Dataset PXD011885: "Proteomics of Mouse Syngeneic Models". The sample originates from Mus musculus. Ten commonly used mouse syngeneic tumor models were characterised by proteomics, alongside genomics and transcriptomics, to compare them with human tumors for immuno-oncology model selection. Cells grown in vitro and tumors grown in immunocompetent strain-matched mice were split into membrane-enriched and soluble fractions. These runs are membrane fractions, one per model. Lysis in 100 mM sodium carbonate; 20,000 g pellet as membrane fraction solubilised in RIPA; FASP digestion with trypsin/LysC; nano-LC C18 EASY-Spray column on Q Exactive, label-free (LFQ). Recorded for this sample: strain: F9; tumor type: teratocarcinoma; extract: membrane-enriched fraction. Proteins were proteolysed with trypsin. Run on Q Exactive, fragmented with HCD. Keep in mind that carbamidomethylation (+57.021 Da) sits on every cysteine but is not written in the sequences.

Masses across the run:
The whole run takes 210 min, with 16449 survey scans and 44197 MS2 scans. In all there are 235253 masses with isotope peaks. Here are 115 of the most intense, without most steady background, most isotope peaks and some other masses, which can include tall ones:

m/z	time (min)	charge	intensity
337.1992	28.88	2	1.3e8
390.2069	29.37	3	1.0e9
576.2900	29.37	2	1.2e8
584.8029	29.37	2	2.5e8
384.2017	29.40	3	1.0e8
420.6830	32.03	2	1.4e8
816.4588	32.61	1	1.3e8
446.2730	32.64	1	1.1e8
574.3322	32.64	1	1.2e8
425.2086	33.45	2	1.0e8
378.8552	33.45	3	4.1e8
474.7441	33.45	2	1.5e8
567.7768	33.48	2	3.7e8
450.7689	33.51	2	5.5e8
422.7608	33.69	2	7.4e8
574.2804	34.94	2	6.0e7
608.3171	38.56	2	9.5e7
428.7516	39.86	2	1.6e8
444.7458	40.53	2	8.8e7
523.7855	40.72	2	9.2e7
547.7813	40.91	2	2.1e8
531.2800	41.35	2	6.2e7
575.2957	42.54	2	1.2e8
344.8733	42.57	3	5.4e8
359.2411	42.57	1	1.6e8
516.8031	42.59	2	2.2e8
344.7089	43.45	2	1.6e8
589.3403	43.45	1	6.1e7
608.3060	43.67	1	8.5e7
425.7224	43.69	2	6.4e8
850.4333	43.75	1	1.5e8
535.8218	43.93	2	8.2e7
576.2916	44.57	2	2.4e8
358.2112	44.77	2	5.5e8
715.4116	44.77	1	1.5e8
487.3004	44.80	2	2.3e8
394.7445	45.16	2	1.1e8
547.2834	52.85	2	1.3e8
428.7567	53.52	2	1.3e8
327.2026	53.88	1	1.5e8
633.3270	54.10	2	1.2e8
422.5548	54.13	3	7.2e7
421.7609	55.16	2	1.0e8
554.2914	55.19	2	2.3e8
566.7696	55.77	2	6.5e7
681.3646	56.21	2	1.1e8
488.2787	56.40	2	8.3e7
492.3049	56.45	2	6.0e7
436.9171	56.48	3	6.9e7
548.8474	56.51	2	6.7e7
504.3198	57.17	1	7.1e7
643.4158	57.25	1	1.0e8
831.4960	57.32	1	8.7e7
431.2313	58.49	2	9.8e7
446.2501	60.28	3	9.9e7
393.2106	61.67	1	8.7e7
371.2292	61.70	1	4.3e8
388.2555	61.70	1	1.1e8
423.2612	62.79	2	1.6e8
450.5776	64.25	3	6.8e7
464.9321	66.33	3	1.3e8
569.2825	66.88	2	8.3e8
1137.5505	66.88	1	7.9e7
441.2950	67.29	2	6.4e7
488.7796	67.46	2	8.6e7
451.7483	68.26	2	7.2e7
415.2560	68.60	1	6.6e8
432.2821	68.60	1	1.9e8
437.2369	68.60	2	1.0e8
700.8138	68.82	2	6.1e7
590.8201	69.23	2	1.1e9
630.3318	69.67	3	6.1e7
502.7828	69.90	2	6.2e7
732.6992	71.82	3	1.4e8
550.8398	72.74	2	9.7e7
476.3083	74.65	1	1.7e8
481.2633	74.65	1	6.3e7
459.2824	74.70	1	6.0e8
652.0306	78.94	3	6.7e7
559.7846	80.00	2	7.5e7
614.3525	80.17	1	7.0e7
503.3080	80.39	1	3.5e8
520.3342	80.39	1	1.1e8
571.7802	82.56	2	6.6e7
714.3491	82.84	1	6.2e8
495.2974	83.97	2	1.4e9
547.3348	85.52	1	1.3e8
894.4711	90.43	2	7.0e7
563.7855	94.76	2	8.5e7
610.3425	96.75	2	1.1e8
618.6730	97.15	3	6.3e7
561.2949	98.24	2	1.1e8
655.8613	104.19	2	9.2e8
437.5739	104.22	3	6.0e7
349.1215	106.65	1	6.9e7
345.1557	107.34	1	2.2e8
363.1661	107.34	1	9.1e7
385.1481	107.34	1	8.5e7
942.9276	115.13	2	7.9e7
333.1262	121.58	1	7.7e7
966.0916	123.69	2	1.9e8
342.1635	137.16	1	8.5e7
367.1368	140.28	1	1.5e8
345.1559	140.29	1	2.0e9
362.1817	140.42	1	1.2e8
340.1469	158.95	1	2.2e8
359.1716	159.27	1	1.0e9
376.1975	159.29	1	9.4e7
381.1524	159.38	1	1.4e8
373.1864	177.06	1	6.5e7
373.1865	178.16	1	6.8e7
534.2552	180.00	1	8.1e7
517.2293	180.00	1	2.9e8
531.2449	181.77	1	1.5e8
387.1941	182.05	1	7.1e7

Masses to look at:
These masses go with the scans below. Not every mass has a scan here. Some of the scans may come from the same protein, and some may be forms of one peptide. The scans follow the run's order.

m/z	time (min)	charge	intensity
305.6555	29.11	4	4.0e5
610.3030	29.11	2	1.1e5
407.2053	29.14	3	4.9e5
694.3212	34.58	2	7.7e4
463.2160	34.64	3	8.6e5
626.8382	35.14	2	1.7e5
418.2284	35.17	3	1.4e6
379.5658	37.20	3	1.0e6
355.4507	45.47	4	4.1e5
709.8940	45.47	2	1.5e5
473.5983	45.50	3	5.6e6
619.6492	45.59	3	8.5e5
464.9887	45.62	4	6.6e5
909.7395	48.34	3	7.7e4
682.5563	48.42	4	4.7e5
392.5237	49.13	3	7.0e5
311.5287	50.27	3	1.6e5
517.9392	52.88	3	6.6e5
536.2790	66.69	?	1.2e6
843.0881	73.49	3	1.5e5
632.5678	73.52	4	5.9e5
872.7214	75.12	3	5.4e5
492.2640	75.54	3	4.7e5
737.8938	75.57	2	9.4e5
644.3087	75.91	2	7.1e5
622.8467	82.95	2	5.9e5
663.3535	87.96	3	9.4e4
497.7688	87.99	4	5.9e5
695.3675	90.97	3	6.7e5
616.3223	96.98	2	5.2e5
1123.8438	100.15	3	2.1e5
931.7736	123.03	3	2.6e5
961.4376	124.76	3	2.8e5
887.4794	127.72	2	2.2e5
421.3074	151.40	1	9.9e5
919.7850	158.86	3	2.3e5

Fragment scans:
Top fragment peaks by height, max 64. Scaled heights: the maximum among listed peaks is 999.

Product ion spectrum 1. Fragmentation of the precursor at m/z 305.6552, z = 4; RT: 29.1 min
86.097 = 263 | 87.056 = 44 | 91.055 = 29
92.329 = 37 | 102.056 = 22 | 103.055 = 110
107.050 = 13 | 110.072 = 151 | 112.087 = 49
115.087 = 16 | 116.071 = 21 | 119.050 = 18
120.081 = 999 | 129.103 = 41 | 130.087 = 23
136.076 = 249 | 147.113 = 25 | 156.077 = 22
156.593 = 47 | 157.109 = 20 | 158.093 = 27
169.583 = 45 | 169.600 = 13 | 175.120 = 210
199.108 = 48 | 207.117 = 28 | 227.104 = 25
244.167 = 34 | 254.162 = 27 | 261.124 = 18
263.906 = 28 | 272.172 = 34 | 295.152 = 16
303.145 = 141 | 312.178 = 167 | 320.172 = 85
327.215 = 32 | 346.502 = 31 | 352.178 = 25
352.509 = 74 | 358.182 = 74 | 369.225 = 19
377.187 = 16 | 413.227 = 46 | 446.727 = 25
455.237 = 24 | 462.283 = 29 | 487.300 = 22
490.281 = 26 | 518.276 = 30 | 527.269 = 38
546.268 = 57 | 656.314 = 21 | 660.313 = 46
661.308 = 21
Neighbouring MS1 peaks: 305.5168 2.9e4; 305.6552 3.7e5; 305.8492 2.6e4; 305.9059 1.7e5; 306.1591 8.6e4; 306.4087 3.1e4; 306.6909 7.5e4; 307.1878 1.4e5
What each peak is: 175.120 -> y1+ +R | 312.178 -> y2+ +H | 156.593 -> y2++ | 413.227 -> y3+ +T | 207.117 -> y3++ | 527.269 -> y4+ +N | 656.314 -> y5+ +E | 377.187 -> y6++ +P | 455.237 -> y7++ +R | 358.182 -> y8+++ +Y | 157.109 -> y1-H2O+ | 158.093 -> y1-NH3+ | 295.152 -> y2-NH3+ | 446.727 -> y7-NH3++ | 199.108 -> int(PE-CO) | 227.104 -> int(PE) | 254.162 -> int(RP) | 320.172 -> int(YR) | 546.268 -> int(YRPE) | 87.056 -> N immonium | 102.056 -> E immonium | 110.072 -> H immonium | 112.087 -> R-NH3 immonium | 120.081 -> F immonium | 136.076 -> Y immonium
First choice: FYRPENTHR
Conf.: 0.99
Source protein: DNA (cytosine-5)-methyltransferase 1 (Dnmt1, P13864)

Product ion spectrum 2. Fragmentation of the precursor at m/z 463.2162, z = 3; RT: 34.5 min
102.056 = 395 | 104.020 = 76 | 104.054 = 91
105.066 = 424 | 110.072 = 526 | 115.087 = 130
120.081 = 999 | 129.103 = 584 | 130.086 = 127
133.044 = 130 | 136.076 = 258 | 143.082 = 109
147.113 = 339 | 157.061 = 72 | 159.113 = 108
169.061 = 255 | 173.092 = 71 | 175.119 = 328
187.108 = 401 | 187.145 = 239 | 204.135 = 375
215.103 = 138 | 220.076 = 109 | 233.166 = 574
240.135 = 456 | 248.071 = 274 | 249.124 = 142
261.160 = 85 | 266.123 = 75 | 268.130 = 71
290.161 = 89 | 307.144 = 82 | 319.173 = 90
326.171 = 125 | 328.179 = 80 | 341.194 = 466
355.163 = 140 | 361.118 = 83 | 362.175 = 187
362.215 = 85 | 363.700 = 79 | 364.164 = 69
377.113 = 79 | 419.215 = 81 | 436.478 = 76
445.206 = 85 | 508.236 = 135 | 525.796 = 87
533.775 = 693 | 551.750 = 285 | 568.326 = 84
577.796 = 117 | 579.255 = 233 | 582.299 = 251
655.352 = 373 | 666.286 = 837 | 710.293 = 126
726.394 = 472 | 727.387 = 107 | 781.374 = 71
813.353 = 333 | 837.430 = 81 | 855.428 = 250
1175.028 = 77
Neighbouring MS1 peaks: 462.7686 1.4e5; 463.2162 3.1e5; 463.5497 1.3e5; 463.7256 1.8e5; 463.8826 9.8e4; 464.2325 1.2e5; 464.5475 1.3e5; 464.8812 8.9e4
What each peak is: 147.113 -> y1+ +K | 204.135 -> y2+ +G | 341.194 -> y3+ +H | 568.326 -> y5+ +NI | 655.352 -> y6+ +S | 328.179 -> y6++ | 726.394 -> y7+ +A | 363.700 -> y7++ | 855.428 -> y8+ +E | 508.236 -> y9++ +C | 551.750 -> y10++ +S | 129.103 -> y1-H2O+ | 130.086 -> y1-NH3+ | 187.108 -> y2-NH3+ | 319.173 -> y6-H2O++ | 837.430 -> y8-H2O+ | 419.215 -> y8-H2O++ | 169.061 -> b2-H2O+ | 268.130 -> b3-H2O+ | 355.163 -> b4-H2O+ | 102.056 -> a1+ | 361.118 -> int(CEA) | 377.113 -> int(SCE) | 110.072 -> H immonium | 133.044 -> C(cam) immonium
First choice: EGVSCEASNIHGK
Conf.: 0.99
Source protein: Basal cell adhesion molecule (Bcam, Q9R069)

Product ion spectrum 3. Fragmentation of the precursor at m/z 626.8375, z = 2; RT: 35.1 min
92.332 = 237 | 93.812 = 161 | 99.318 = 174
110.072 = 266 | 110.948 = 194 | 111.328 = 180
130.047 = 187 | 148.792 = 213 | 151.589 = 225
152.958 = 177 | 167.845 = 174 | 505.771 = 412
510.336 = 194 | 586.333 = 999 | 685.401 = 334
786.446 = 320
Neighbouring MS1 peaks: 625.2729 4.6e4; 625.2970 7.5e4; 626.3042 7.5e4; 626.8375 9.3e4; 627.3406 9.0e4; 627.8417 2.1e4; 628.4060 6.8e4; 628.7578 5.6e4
What each peak is: 586.333 -> y5+ | 685.401 -> y6+ +V | 786.446 -> y7+ +T | 505.771 -> y9++ +SH | 110.072 -> H immonium
First choice: LESHTVPVQSR
Conf.: 0.90
Source protein: DNA (cytosine-5)-methyltransferase 1 (Dnmt1, P13864)

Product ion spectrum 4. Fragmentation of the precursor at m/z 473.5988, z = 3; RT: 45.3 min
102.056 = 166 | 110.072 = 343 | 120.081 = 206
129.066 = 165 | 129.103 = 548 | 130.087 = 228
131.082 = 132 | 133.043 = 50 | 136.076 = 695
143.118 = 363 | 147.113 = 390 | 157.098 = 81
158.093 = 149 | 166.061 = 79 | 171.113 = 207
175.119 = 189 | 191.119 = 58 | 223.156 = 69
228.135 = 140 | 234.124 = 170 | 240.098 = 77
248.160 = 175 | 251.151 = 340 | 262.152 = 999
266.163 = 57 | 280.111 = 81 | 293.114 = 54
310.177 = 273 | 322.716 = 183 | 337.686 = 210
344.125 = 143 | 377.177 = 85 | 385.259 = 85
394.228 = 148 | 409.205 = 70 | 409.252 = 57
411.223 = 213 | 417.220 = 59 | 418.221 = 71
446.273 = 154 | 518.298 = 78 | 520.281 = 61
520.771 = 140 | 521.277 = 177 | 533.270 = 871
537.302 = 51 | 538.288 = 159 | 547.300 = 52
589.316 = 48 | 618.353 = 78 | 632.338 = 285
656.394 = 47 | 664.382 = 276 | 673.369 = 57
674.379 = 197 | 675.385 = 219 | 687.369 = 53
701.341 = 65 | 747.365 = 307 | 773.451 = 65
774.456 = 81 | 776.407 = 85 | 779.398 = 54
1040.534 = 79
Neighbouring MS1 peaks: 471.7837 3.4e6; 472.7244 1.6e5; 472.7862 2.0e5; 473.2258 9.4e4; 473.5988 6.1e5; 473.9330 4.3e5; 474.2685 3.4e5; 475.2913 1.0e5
What each peak is: 175.119 -> y1+ +R | 262.152 -> y2+ +S | 377.177 -> y3+ +D | 533.270 -> y5+ +GV | 632.338 -> y6+ +V | 747.365 -> y7+ +D | 1040.534 -> y10+ +PPV | 520.771 -> y10++ | 251.151 -> b2+ +LH | 394.228 -> b7++ | 158.093 -> y1-NH3+ | 223.156 -> a2+ | 411.223 -> int(PVDV) | 110.072 -> H immonium | 521.277 -> y10++ 13C
First choice: LHKPPVDVGVDSR
Conf.: 0.99
Source protein: Monocarboxylate transporter 4 (Slc16a3, P57787)

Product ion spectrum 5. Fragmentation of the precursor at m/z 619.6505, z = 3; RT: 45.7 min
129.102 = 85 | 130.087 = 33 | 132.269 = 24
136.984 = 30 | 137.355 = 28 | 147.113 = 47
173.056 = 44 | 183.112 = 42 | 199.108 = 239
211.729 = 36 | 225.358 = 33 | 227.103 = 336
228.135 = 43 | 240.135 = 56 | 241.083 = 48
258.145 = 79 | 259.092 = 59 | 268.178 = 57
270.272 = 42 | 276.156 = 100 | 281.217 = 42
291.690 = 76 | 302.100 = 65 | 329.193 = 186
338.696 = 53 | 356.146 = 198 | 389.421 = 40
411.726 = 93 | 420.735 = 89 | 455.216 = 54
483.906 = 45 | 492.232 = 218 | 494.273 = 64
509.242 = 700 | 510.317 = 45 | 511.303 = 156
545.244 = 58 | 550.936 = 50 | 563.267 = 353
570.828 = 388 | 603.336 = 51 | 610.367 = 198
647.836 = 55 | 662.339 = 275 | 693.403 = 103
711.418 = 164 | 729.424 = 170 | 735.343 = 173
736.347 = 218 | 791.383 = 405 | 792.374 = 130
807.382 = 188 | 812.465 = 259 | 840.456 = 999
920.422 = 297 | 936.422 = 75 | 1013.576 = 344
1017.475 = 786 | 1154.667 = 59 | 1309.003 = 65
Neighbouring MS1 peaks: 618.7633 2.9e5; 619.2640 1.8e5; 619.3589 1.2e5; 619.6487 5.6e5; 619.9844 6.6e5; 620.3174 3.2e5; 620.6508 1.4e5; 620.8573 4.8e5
What each peak is: 147.113 -> y1+ +K | 276.156 -> y2+ +E | 492.232 -> y4+ +SE | 563.267 -> y5+ +A | 662.339 -> y6+ +V | 791.383 -> y7+ +E | 920.422 -> y8+ +E | 1017.475 -> y9+ +P | 509.242 -> y9++ | 511.303 -> b4+ | 610.367 -> b5+ +V | 711.418 -> b6+ +T | 840.456 -> b7+ +E | 420.735 -> b7++ | 647.836 -> b11++ | 129.102 -> y1-H2O+ | 130.087 -> y1-NH3+ | 258.145 -> y2-H2O+ | 268.178 -> b2-NH3+ | 494.273 -> b4-NH3+ | 693.403 -> b6-H2O+ | 411.726 -> b7-H2O++ | 812.465 -> a7+ | 199.108 -> int(PE-CO) | 227.103 -> int(PE) | 241.083 -> int(EE-H2O) | 259.092 -> int(EE) | 356.146 -> int(EPE) | 455.216 -> int(PEEV)
First choice: KRPEVTEPEEVASEEK
Conf.: 0.99
Source protein: Monocarboxylate transporter 4 (Slc16a3, P57787)

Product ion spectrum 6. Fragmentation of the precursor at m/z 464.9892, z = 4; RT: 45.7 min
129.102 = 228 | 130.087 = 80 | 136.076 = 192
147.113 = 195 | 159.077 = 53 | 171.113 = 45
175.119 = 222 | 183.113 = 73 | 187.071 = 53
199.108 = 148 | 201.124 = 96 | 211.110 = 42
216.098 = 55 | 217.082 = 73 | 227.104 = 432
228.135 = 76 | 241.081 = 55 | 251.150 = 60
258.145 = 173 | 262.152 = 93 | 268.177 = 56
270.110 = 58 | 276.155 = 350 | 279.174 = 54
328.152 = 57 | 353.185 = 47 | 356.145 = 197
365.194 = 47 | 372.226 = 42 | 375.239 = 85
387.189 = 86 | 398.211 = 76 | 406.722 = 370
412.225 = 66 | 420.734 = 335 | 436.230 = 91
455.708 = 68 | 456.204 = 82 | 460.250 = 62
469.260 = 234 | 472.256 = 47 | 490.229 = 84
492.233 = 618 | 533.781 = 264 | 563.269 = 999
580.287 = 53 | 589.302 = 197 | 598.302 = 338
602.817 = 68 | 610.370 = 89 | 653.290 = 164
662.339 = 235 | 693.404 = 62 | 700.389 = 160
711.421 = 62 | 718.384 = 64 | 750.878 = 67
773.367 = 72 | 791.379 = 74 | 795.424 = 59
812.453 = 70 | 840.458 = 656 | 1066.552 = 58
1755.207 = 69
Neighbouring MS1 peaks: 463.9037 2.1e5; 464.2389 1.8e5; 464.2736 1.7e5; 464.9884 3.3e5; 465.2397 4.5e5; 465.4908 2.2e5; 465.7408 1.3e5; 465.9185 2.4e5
Same neutral mass as scan 5, at another charge and at about the same time. Shared peaks include that scan's b7+, b7++, y1+, y2+, y4+, y5+, y6+ and y7+.
What each peak is: 147.113 -> y1+ +K | 276.155 -> y2+ +E | 492.233 -> y4+ +SE | 563.269 -> y5+ +A | 662.339 -> y6+ +V | 791.379 -> y7+ +E | 610.370 -> b5+ | 711.421 -> b6+ +T | 840.458 -> b7+ +E | 420.734 -> b7++ | 469.260 -> b8++ +P | 1066.552 -> b9+ +E | 533.781 -> b9++ | 598.302 -> b10++ +E | 129.102 -> y1-H2O+ | 130.087 -> y1-NH3+ | 258.145 -> y2-H2O+ | 387.189 -> y3-H2O+ | 773.367 -> y7-H2O+ | 268.177 -> b2-NH3+ | 693.404 -> b6-H2O+ | 412.225 -> b7-NH3++ | 460.250 -> b8-H2O++ | 589.302 -> b10-H2O++ | 159.077 -> int(AS) | 171.113 -> int(VA) | 183.113 -> int(VT-H2O) | 199.108 -> int(PE-CO) | 201.124 -> int(VT) | 217.082 -> int(SE) | 227.104 -> int(PE) | 328.152 -> int(TEP) | 356.145 -> int(EPE)
First choice: KRPEVTEPEEVASEEK
Conf.: 0.99
Source protein: Monocarboxylate transporter 4 (Slc16a3, P57787)
Probably co-isolated: LHNAIEGGTQLSR, 3+, precursor 465.92. Ions: 175.119 -> y1+ | 251.150 -> b2+ | 262.152 -> y2+ | 365.194 -> b3+ | 375.239 -> y3+ | 436.230 -> b4+ | 718.384 -> y7+

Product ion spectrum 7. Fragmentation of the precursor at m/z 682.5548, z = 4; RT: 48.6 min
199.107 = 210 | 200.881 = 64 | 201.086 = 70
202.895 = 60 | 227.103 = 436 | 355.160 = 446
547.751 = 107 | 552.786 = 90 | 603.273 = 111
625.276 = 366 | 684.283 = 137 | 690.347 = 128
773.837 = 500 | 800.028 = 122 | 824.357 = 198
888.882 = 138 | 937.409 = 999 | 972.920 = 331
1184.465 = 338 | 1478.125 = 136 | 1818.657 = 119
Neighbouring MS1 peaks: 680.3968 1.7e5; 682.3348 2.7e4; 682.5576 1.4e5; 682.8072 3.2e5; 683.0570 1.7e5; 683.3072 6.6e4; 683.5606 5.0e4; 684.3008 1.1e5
What each peak is: 690.347 -> y5+ | 603.273 -> y9++ | 773.837 -> y12++ +PED | 824.357 -> y13++ +T | 888.882 -> y14++ +E | 937.409 -> y15++ +P | 625.276 -> y15+++ | 972.920 -> y16++ +A | 800.028 -> y20+++ | 201.086 -> b2+ +EA | 684.283 -> b6+ | 199.107 -> int(TP) | 227.103 -> int(EP) | 355.160 -> int(PEQ)
First choice: EAEPEQVAPETPEDRDEDEREEK
Conf.: 0.90
Source protein: DNA (cytosine-5)-methyltransferase 1 (Dnmt1, P13864)

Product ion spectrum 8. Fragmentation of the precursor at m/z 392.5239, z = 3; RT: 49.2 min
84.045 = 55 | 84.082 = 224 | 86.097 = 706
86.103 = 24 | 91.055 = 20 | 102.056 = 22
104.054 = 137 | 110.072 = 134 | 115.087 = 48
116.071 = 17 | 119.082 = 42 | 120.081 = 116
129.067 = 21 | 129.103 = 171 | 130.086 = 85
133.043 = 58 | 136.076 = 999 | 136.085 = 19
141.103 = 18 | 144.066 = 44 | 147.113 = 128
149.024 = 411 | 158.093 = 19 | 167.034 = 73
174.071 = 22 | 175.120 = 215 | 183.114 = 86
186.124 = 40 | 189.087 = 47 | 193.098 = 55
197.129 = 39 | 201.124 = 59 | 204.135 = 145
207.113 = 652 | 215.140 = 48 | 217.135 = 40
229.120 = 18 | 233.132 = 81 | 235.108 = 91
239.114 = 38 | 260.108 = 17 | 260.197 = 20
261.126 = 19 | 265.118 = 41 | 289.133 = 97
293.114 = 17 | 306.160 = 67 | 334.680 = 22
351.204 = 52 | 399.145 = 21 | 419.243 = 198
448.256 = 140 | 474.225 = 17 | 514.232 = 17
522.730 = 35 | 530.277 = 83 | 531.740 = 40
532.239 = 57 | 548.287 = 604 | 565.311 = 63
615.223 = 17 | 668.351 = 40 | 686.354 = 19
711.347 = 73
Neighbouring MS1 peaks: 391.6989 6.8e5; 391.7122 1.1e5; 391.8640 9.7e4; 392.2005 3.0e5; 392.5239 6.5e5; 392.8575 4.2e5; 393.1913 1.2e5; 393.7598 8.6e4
What each peak is: 147.113 -> y1+ +K | 204.135 -> y2+ +G | 351.204 -> y3+ +F | 448.256 -> y4+ +P | 474.225 -> y8++ | 531.740 -> y9++ +D | 229.120 -> b2+ +LD | 129.103 -> y1-H2O+ | 130.086 -> y1-NH3+ | 186.124 -> y2-H2O+ | 668.351 -> y6-H2O+ | 334.680 -> y6-H2O++ | 522.730 -> y9-H2O++ | 201.124 -> a2+ | 399.145 -> int(TCH) | 84.082 -> K-NH3 immonium | 86.097 -> L/I immonium | 110.072 -> H immonium | 120.081 -> F immonium | 133.043 -> C(cam) immonium
First choice: LDTCHTPFGK
Conf.: 0.99
Source protein: DNA mismatch repair protein Msh6 (Msh6, P54276)

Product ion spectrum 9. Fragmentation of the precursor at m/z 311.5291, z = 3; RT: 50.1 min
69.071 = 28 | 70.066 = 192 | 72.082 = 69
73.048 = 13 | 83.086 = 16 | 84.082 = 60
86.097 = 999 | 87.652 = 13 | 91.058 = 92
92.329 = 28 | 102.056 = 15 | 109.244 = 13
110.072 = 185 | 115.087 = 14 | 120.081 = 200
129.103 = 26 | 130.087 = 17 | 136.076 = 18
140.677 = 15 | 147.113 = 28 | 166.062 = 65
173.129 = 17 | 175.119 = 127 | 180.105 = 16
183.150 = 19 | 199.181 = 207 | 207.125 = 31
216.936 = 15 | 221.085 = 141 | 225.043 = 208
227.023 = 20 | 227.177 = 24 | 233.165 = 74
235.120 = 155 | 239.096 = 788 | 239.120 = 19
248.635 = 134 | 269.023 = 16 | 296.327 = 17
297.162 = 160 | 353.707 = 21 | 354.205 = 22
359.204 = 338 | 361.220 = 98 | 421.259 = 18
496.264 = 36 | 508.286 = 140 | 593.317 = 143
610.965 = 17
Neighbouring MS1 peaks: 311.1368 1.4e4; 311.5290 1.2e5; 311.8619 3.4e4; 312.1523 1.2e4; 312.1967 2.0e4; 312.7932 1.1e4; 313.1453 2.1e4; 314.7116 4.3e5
What each peak is: 175.119 -> y1+ +R | 359.204 -> y3+ +PS | 180.105 -> y3++ | 496.264 -> y4+ +H | 248.635 -> y4++ | 593.317 -> y5+ +P | 297.162 -> y5++ | 353.707 -> y6++ +L | 227.177 -> b2+ +LI | 199.181 -> a2+ | 207.125 -> int(PH-CO) | 235.120 -> int(PH) | 70.066 -> P immonium | 86.097 -> L/I immonium | 110.072 -> H immonium
First choice: LILPHPSR
Conf.: 0.99
Source protein: Nuclear pore complex protein Nup160 (Nup160, Q9Z0W3)

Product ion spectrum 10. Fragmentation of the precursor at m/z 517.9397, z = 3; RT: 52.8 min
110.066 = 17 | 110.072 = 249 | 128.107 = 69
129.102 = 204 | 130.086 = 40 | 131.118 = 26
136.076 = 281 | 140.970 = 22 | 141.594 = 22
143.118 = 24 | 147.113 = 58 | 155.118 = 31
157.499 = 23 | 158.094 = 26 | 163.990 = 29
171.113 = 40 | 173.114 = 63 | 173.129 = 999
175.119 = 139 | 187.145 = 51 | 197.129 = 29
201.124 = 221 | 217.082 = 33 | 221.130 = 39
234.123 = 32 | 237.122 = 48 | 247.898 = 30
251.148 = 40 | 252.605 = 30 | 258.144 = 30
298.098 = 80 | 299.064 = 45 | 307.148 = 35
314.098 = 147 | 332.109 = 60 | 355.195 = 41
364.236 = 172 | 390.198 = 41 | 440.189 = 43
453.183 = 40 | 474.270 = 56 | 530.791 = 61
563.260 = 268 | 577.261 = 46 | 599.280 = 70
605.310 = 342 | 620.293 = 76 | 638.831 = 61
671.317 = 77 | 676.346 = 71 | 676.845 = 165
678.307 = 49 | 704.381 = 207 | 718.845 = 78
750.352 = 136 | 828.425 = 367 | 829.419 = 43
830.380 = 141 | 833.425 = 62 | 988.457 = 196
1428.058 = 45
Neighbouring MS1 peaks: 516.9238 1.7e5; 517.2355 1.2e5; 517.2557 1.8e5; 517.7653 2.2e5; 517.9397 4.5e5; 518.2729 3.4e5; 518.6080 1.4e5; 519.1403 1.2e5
What each peak is: 147.113 -> y1+ +K | 390.198 -> y3+ +NE | 828.425 -> y7+ | 988.457 -> y8+ +C | 563.260 -> y9++ +H | 676.346 -> y11++ +LI | 201.124 -> b2+ +TV | 638.831 -> b11++ | 129.102 -> y1-H2O+ | 130.086 -> y1-NH3+ | 258.144 -> y2-H2O+ | 173.129 -> a2+ | 298.098 -> int(HC) | 364.236 -> int(LIH) | 110.072 -> H immonium
First choice: TVLIHCPNNINEK
Conf.: 0.99
Source protein: Poly(A) RNA polymerase, mitochondrial (Mtpap, Q9D0D3)

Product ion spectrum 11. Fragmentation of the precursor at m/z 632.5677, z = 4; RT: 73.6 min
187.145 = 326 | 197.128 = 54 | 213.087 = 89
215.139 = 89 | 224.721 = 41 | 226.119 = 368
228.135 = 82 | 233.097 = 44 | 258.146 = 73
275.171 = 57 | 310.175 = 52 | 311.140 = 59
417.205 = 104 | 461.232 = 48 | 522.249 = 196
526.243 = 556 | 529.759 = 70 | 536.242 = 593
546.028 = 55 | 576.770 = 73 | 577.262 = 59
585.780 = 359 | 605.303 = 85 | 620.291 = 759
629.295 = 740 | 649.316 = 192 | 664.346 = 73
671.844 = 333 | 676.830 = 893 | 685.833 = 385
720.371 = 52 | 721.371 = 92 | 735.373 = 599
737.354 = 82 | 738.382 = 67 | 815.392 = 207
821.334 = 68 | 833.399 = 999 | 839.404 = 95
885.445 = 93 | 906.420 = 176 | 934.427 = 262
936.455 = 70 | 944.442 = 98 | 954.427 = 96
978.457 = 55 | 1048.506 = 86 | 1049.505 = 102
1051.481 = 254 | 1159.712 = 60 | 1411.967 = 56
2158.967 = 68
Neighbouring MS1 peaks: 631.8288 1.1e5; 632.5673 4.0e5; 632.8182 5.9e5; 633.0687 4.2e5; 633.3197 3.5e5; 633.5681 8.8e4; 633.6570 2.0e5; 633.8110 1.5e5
What each peak is: 275.171 -> y2+ +QK | 461.232 -> y4+ +GE | 649.316 -> y6+ +ST | 833.399 -> y8+ +PS | 417.205 -> y8++ | 529.759 -> y10++ +PQ | 821.334 -> b6+ | 934.427 -> b7+ +I | 536.242 -> b8++ +H | 585.780 -> b9++ +V | 629.295 -> b10++ +S | 685.833 -> b11++ +L | 735.373 -> b12++ +V | 258.146 -> y2-NH3+ | 815.392 -> y8-H2O+ | 944.442 -> y9-NH3+ | 720.371 -> y14-NH3++ | 576.770 -> b9-H2O++ | 577.262 -> b9-NH3++ | 620.291 -> b10-H2O++ | 676.830 -> b11-H2O++ | 839.404 -> b14-NH3++ | 906.420 -> a7+ | 197.128 -> int(VP) | 226.119 -> int(PQ) | 228.135 -> int(NI)
First choice: RENFCNIHVSLVPQPSSTGEQK
Conf.: 0.99
Source protein: CTP synthase 1 (Ctps1, P70698)

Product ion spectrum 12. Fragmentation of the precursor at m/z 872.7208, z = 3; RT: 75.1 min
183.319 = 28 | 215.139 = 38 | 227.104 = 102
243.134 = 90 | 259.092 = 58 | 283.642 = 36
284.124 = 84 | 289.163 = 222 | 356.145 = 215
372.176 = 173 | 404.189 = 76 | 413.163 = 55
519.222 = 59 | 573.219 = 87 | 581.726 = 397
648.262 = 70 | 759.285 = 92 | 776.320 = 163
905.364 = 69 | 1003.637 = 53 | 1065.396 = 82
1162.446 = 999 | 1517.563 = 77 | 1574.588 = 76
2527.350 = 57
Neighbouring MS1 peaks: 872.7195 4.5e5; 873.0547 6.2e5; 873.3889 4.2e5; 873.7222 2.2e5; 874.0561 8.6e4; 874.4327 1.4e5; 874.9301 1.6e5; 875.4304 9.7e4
What each peak is: 289.163 -> y2+ +NR | 404.189 -> y3+ +D | 519.222 -> y4+ +D | 648.262 -> y5+ +E | 776.320 -> y6+ +Q | 905.364 -> y7+ +E | 1065.396 -> y8+ +C | 1162.446 -> y9+ +P | 581.726 -> y9++ | 1517.563 -> y12+ +PEE | 759.285 -> y12++ | 1574.588 -> y13+ +G | 243.134 -> b2+ +LE | 372.176 -> b3+ +E | 573.219 -> y9-NH3++ | 215.139 -> a2+ | 227.104 -> int(PE) | 259.092 -> int(EE) | 284.124 -> int(GPE) | 356.145 -> int(PEE)
First choice: LEEVTAGTQLGPEEPCEQEDDNR
Conf.: 0.99
Source protein: DNA (cytosine-5)-methyltransferase 1 (Dnmt1, P13864)

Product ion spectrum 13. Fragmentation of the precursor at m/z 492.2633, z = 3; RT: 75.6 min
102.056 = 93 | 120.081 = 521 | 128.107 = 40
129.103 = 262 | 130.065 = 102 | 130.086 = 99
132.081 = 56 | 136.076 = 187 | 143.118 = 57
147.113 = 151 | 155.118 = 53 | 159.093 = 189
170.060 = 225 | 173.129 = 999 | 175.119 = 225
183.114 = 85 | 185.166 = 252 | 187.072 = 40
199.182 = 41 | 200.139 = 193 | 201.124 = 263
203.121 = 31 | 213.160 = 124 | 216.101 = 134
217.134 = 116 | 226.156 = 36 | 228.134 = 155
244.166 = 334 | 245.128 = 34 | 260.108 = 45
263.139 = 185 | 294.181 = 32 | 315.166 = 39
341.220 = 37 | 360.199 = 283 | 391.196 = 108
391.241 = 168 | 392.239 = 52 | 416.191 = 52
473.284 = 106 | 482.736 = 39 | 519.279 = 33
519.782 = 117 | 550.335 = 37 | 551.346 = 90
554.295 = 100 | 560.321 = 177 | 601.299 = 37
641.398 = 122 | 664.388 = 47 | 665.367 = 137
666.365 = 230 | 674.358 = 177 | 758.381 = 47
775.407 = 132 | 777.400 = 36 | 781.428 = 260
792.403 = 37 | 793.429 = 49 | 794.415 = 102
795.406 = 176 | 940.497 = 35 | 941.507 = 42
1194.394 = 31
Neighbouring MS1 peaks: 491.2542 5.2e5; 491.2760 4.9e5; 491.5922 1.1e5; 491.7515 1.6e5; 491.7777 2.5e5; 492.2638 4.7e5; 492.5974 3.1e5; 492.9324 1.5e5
What each peak is: 175.119 -> y1+ +R | 360.199 -> y3+ +GQ | 473.284 -> y4+ +L | 560.321 -> y5+ +S | 674.358 -> y6+ +N | 775.407 -> y7+ +T | 213.160 -> b2+ +LV | 601.299 -> b6+ | 758.381 -> y7-NH3+ | 185.166 -> a2+ | 102.056 -> E immonium
First choice: LVMAGEVTNSLGQR
Conf.: 0.99
Source protein: DNA (cytosine-5)-methyltransferase 1 (Dnmt1, P13864)

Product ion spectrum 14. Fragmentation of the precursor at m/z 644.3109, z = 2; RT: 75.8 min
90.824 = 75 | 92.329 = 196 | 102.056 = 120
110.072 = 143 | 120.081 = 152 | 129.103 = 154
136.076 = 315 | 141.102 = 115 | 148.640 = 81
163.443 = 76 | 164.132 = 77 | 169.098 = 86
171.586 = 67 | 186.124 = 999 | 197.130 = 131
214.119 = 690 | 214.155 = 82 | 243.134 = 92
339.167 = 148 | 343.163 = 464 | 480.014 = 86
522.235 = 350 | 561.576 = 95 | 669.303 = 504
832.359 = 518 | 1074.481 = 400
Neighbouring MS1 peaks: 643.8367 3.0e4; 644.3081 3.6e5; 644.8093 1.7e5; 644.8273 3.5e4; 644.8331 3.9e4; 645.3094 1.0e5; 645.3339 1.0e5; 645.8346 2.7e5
What each peak is: 522.235 -> y5+ | 669.303 -> y6+ +F | 832.359 -> y7+ +Y | 1074.481 -> y9+ +EL | 214.119 -> b2+ +NV | 343.163 -> b3+ +E | 129.103 -> y1-H2O+ | 186.124 -> a2+ | 243.134 -> int(EL) | 102.056 -> E immonium | 120.081 -> F immonium | 136.076 -> Y immonium
First choice: NVELYFSGCAK
Conf.: 0.99
Source protein: DNA (cytosine-5)-methyltransferase 1 (Dnmt1, P13864)

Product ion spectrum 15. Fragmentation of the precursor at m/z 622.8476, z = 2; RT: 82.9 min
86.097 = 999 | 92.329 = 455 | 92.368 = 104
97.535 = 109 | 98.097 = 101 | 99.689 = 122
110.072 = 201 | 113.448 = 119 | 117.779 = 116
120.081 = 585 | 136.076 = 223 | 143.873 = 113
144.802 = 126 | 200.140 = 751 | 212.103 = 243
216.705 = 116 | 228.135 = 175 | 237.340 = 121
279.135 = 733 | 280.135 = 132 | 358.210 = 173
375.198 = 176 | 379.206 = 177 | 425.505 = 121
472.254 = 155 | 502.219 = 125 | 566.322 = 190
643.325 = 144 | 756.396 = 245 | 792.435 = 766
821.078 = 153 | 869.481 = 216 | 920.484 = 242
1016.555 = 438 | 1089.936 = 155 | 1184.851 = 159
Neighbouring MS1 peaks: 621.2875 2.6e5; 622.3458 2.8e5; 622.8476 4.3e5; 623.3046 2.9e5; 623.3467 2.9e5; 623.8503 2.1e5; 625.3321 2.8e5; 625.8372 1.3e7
What each peak is: nothing assigned
First choice: no confident match

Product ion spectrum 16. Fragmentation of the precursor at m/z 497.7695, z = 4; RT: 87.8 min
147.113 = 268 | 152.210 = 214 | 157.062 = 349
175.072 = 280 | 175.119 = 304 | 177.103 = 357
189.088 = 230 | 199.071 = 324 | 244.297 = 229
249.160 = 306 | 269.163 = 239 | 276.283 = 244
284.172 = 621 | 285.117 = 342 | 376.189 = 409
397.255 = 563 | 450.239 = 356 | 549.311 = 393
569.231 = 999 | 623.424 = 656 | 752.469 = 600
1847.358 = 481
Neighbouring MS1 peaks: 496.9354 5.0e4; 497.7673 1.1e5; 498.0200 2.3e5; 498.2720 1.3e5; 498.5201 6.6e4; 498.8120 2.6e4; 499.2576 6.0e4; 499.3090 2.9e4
What each peak is: 147.113 -> y1+ +K | 284.172 -> y2+ +H | 397.255 -> y3+ +L | 623.424 -> y5+ +LI | 752.469 -> y6+ +E | 569.231 -> b5+ | 285.117 -> b5++ | 175.072 -> a2+
First choice: SDTHQPIAASEVELILHK
Conf.: 0.90
Source protein: FAST kinase domain-containing protein 5, mitochondrial (Fastkd5, Q7TMV3)

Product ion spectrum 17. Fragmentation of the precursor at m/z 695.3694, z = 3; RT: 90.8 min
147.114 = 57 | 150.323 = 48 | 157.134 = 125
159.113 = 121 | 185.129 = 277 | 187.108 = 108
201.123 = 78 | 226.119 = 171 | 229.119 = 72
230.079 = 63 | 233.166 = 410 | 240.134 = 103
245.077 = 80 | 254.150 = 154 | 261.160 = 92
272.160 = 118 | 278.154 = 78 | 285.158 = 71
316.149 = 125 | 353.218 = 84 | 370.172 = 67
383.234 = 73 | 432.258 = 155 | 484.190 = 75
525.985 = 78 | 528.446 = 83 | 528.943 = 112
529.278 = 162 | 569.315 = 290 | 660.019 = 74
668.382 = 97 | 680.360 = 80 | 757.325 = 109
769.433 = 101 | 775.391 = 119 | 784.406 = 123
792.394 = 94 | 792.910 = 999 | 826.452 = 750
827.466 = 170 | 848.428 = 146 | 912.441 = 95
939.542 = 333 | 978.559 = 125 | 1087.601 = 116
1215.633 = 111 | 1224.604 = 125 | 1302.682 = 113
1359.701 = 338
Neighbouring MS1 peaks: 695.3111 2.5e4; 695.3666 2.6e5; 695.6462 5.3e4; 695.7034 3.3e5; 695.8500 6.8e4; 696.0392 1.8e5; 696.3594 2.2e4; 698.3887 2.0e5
What each peak is: 432.258 -> y4+ | 569.315 -> y5+ +H | 285.158 -> y5++ | 668.382 -> y6+ +V | 769.433 -> y7+ +T | 826.452 -> y8+ +G | 939.542 -> y9+ +L | 1302.682 -> y12+ +SEF | 1359.701 -> y13+ +G | 680.360 -> y13++ | 792.910 -> y15++ +PQ | 185.129 -> b2+ +LA | 272.160 -> b3+ +S | 848.428 -> y16-H2O++ | 254.150 -> b3-H2O+ | 353.218 -> b4-H2O+ | 157.134 -> a2+ | 159.113 -> int(SV-CO) | 187.108 -> int(SV) | 201.123 -> int(TV) | 226.119 -> int(PQ) | 229.119 -> int(VE) | 233.166 -> int(FL-CO) | 261.160 -> int(FL) | 316.149 -> int(SVE) | 370.172 -> int(PQGS)
First choice: LASVEPQGSEFLGTVHSLGR
Conf.: 0.99
Source protein: Basal cell adhesion molecule (Bcam, Q9R069)

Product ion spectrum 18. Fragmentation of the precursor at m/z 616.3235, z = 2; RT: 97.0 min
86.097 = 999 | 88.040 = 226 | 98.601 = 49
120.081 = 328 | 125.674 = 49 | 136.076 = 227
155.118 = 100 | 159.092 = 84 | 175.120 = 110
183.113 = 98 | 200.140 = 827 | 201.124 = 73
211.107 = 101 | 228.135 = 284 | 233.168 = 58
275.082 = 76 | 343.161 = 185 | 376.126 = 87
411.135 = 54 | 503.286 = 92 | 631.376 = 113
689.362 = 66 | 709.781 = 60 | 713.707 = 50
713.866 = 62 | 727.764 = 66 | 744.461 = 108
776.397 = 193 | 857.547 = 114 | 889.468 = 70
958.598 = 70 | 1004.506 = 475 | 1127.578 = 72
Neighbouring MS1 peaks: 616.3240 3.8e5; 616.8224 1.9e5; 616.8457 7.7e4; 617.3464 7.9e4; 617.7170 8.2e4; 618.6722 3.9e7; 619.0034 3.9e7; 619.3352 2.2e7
What each peak is: 503.286 -> y4+ | 689.362 -> y5+ +W | 776.397 -> y6+ +S | 889.468 -> y7+ +L | 1004.506 -> y8+ +D | 228.135 -> b2+ +NL | 343.161 -> b3+ +D | 211.107 -> b2-NH3+ | 200.140 -> a2+ | 183.113 -> int(LS-H2O) | 201.124 -> int(LS) | 86.097 -> L/I immonium | 88.040 -> D immonium | 159.092 -> W immonium
First choice: NLDLSWNELK
Conf.: 0.99
Source protein: Nuclear pore complex protein Nup160 (Nup160, Q9Z0W3)
Probably co-isolated: CNTLITLIER, 2+, precursor 616.84. Ions: 175.120 -> y1+ | 275.082 -> b2+ | 376.126 -> b3+ | 631.376 -> y5+ | 744.461 -> y6+ | 857.547 -> y7+ | 958.598 -> y8+

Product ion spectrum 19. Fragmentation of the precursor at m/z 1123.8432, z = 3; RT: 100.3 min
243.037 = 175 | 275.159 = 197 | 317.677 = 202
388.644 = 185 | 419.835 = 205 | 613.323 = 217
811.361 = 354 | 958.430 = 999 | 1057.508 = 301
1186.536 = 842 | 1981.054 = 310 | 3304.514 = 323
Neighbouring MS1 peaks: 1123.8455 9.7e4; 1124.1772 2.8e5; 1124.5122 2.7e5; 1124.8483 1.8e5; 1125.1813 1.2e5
What each peak is: 811.361 -> y7+ | 958.430 -> y8+ +F | 1057.508 -> y9+ +V | 1186.536 -> y10+ +E
First choice: ASTLNASTLHPDSSSAGGGEEDVEVFDSFEGTR
Conf.: 0.60
Source protein: FAST kinase domain-containing protein 5, mitochondrial (Fastkd5, Q7TMV3), if the peptide is right

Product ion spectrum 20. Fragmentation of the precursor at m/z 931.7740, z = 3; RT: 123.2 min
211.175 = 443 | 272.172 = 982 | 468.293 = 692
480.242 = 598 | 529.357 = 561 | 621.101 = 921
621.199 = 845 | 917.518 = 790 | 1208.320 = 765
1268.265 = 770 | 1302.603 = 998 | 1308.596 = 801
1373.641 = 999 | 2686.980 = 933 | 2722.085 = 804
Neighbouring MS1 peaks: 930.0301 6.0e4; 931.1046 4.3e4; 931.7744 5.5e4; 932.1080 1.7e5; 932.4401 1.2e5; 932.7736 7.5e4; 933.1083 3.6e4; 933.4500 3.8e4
What each peak is: 272.172 -> y2+ +PR | 468.293 -> y4+ +PV | 1302.603 -> y12+ | 1373.641 -> y13+ +A
First choice: GTLSVMDQFAQEIATCSSNNGNPVPR
Conf.: 0.60
Source protein: Basal cell adhesion molecule (Bcam, Q9R069), if the peptide is right

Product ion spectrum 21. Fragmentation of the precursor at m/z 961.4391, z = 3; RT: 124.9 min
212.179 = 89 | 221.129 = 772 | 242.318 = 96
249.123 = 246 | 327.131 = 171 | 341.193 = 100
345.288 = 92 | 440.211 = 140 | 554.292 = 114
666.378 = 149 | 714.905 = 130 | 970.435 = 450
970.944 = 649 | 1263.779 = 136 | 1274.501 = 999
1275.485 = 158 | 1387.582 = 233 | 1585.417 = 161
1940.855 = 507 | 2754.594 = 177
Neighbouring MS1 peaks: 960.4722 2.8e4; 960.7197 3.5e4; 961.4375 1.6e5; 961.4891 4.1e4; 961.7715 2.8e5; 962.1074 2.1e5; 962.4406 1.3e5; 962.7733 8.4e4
What each peak is: 341.193 -> y3+ +HGK | 1274.501 -> y11+ | 1387.582 -> y12+ +I | 970.435 -> y17++ | 249.123 -> b2+ +TF | 221.129 -> a2+ | 327.131 -> int(PND) | 440.211 -> int(IPND) | 666.378 -> int(PNDILI) | 970.944 -> y17++ 13C
First choice: TFFGDDFIPNDILIGCEEEAEEHGK
Conf.: 0.60
Source protein: DNA mismatch repair protein Msh6 (Msh6, P54276), if the peptide is right

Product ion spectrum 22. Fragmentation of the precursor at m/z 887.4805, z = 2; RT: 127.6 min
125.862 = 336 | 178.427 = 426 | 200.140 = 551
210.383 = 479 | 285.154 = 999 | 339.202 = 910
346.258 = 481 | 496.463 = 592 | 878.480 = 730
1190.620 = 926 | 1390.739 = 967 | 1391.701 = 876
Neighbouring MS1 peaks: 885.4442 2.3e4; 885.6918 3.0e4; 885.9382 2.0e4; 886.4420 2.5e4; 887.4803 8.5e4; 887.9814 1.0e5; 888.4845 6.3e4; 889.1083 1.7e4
What each peak is: 1190.620 -> y10+ | 1390.739 -> y12+ +SL | 285.154 -> b3+ +QVG | 200.140 -> a2+ | 878.480 -> prec-H2O++
First choice: QVGVSLTDDLMNQLLK
Conf.: 0.60
Source protein: FAST kinase domain-containing protein 5, mitochondrial (Fastkd5, Q7TMV3), if the peptide is right

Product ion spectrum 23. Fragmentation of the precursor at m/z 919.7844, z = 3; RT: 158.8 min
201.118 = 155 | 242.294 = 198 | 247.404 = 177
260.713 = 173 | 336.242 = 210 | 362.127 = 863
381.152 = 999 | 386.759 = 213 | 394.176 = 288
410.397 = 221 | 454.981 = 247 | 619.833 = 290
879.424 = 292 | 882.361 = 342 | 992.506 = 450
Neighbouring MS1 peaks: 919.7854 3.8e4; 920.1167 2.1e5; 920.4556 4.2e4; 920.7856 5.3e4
What each peak is: 394.176 -> y3+ +CSK | 882.361 -> y7+ | 879.424 -> b8+ | 992.506 -> b9+ +L
First choice: AAEHILEDLITIDVENVMEDICSK
Conf.: 0.60
Source protein: Nuclear pore complex protein Nup160 (Nup160, Q9Z0W3), if the peptide is right

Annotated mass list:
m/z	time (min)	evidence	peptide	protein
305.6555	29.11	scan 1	FYRPENTHR	Dnmt1
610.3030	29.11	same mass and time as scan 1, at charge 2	FYRPENTHR	Dnmt1
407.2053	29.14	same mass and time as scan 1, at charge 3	FYRPENTHR	Dnmt1
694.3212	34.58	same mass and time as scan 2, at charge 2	EGVSCEASNIHGK	Bcam
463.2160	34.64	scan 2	EGVSCEASNIHGK	Bcam
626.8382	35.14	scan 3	LESHTVPVQSR	Dnmt1
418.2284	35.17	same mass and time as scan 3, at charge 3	LESHTVPVQSR	Dnmt1
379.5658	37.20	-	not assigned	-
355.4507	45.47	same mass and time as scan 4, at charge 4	LHKPPVDVGVDSR	Slc16a3
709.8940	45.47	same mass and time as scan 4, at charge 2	LHKPPVDVGVDSR	Slc16a3
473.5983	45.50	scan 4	LHKPPVDVGVDSR	Slc16a3
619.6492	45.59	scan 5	KRPEVTEPEEVASEEK	Slc16a3
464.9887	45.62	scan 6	KRPEVTEPEEVASEEK	Slc16a3
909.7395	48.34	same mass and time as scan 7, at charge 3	EAEPEQVAPETPEDRDEDEREEK	Dnmt1
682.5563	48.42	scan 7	EAEPEQVAPETPEDRDEDEREEK	Dnmt1
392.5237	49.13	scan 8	LDTCHTPFGK	Msh6
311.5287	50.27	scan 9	LILPHPSR	Nup160
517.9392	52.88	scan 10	TVLIHCPNNINEK	Mtpap
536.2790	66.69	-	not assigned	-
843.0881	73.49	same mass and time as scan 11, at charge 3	RENFCNIHVSLVPQPSSTGEQK	Ctps1
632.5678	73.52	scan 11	RENFCNIHVSLVPQPSSTGEQK	Ctps1
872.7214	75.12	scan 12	LEEVTAGTQLGPEEPCEQEDDNR	Dnmt1
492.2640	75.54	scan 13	LVMAGEVTNSLGQR	Dnmt1
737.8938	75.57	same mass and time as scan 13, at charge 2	LVMAGEVTNSLGQR	Dnmt1
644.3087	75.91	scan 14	NVELYFSGCAK	Dnmt1
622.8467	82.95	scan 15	not assigned	-
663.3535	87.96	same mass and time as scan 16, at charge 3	SDTHQPIAASEVELILHK	Fastkd5
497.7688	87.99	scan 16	SDTHQPIAASEVELILHK	Fastkd5
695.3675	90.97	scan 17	LASVEPQGSEFLGTVHSLGR	Bcam
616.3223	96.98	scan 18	NLDLSWNELK	Nup160
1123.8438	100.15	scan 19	ASTLNASTLHPDSSSAGGGEEDVEVFDSFEGTR (uncertain)	Fastkd5, if the peptide is right
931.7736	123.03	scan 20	GTLSVMDQFAQEIATCSSNNGNPVPR (uncertain)	Bcam, if the peptide is right
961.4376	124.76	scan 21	TFFGDDFIPNDILIGCEEEAEEHGK (uncertain)	Msh6, if the peptide is right
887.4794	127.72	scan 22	QVGVSLTDDLMNQLLK (uncertain)	Fastkd5, if the peptide is right
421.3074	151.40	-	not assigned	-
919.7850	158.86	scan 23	AAEHILEDLITIDVENVMEDICSK (uncertain)	Nup160, if the peptide is right

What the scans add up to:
- Scans 1, 3, 7, 12, 13 and 14: 6 peptides of DNA (cytosine-5)-methyltransferase 1 (Dnmt1, P13864). These scans cover residues 217-239, 298-320, 329-339, 436-446, 1024-1032 and 1200-1213 of its 1620 residues.
- Scans 2 and 17: 2 peptides of Basal cell adhesion molecule (Bcam, Q9R069). These scans cover residues 72-91 and 512-524 of its 622 residues. Scan 20 may belong here too.
- Scans 4, 5 and 6: 2 peptides of Monocarboxylate transporter 4 (Slc16a3, P57787). These scans cover residues 418-446 of its 470 residues.
- Scans 9 and 18: 2 peptides of Nuclear pore complex protein Nup160 (Nup160, Q9Z0W3). These scans cover residues 130-137 and 452-461 of its 1402 residues. Scan 23 may belong here too.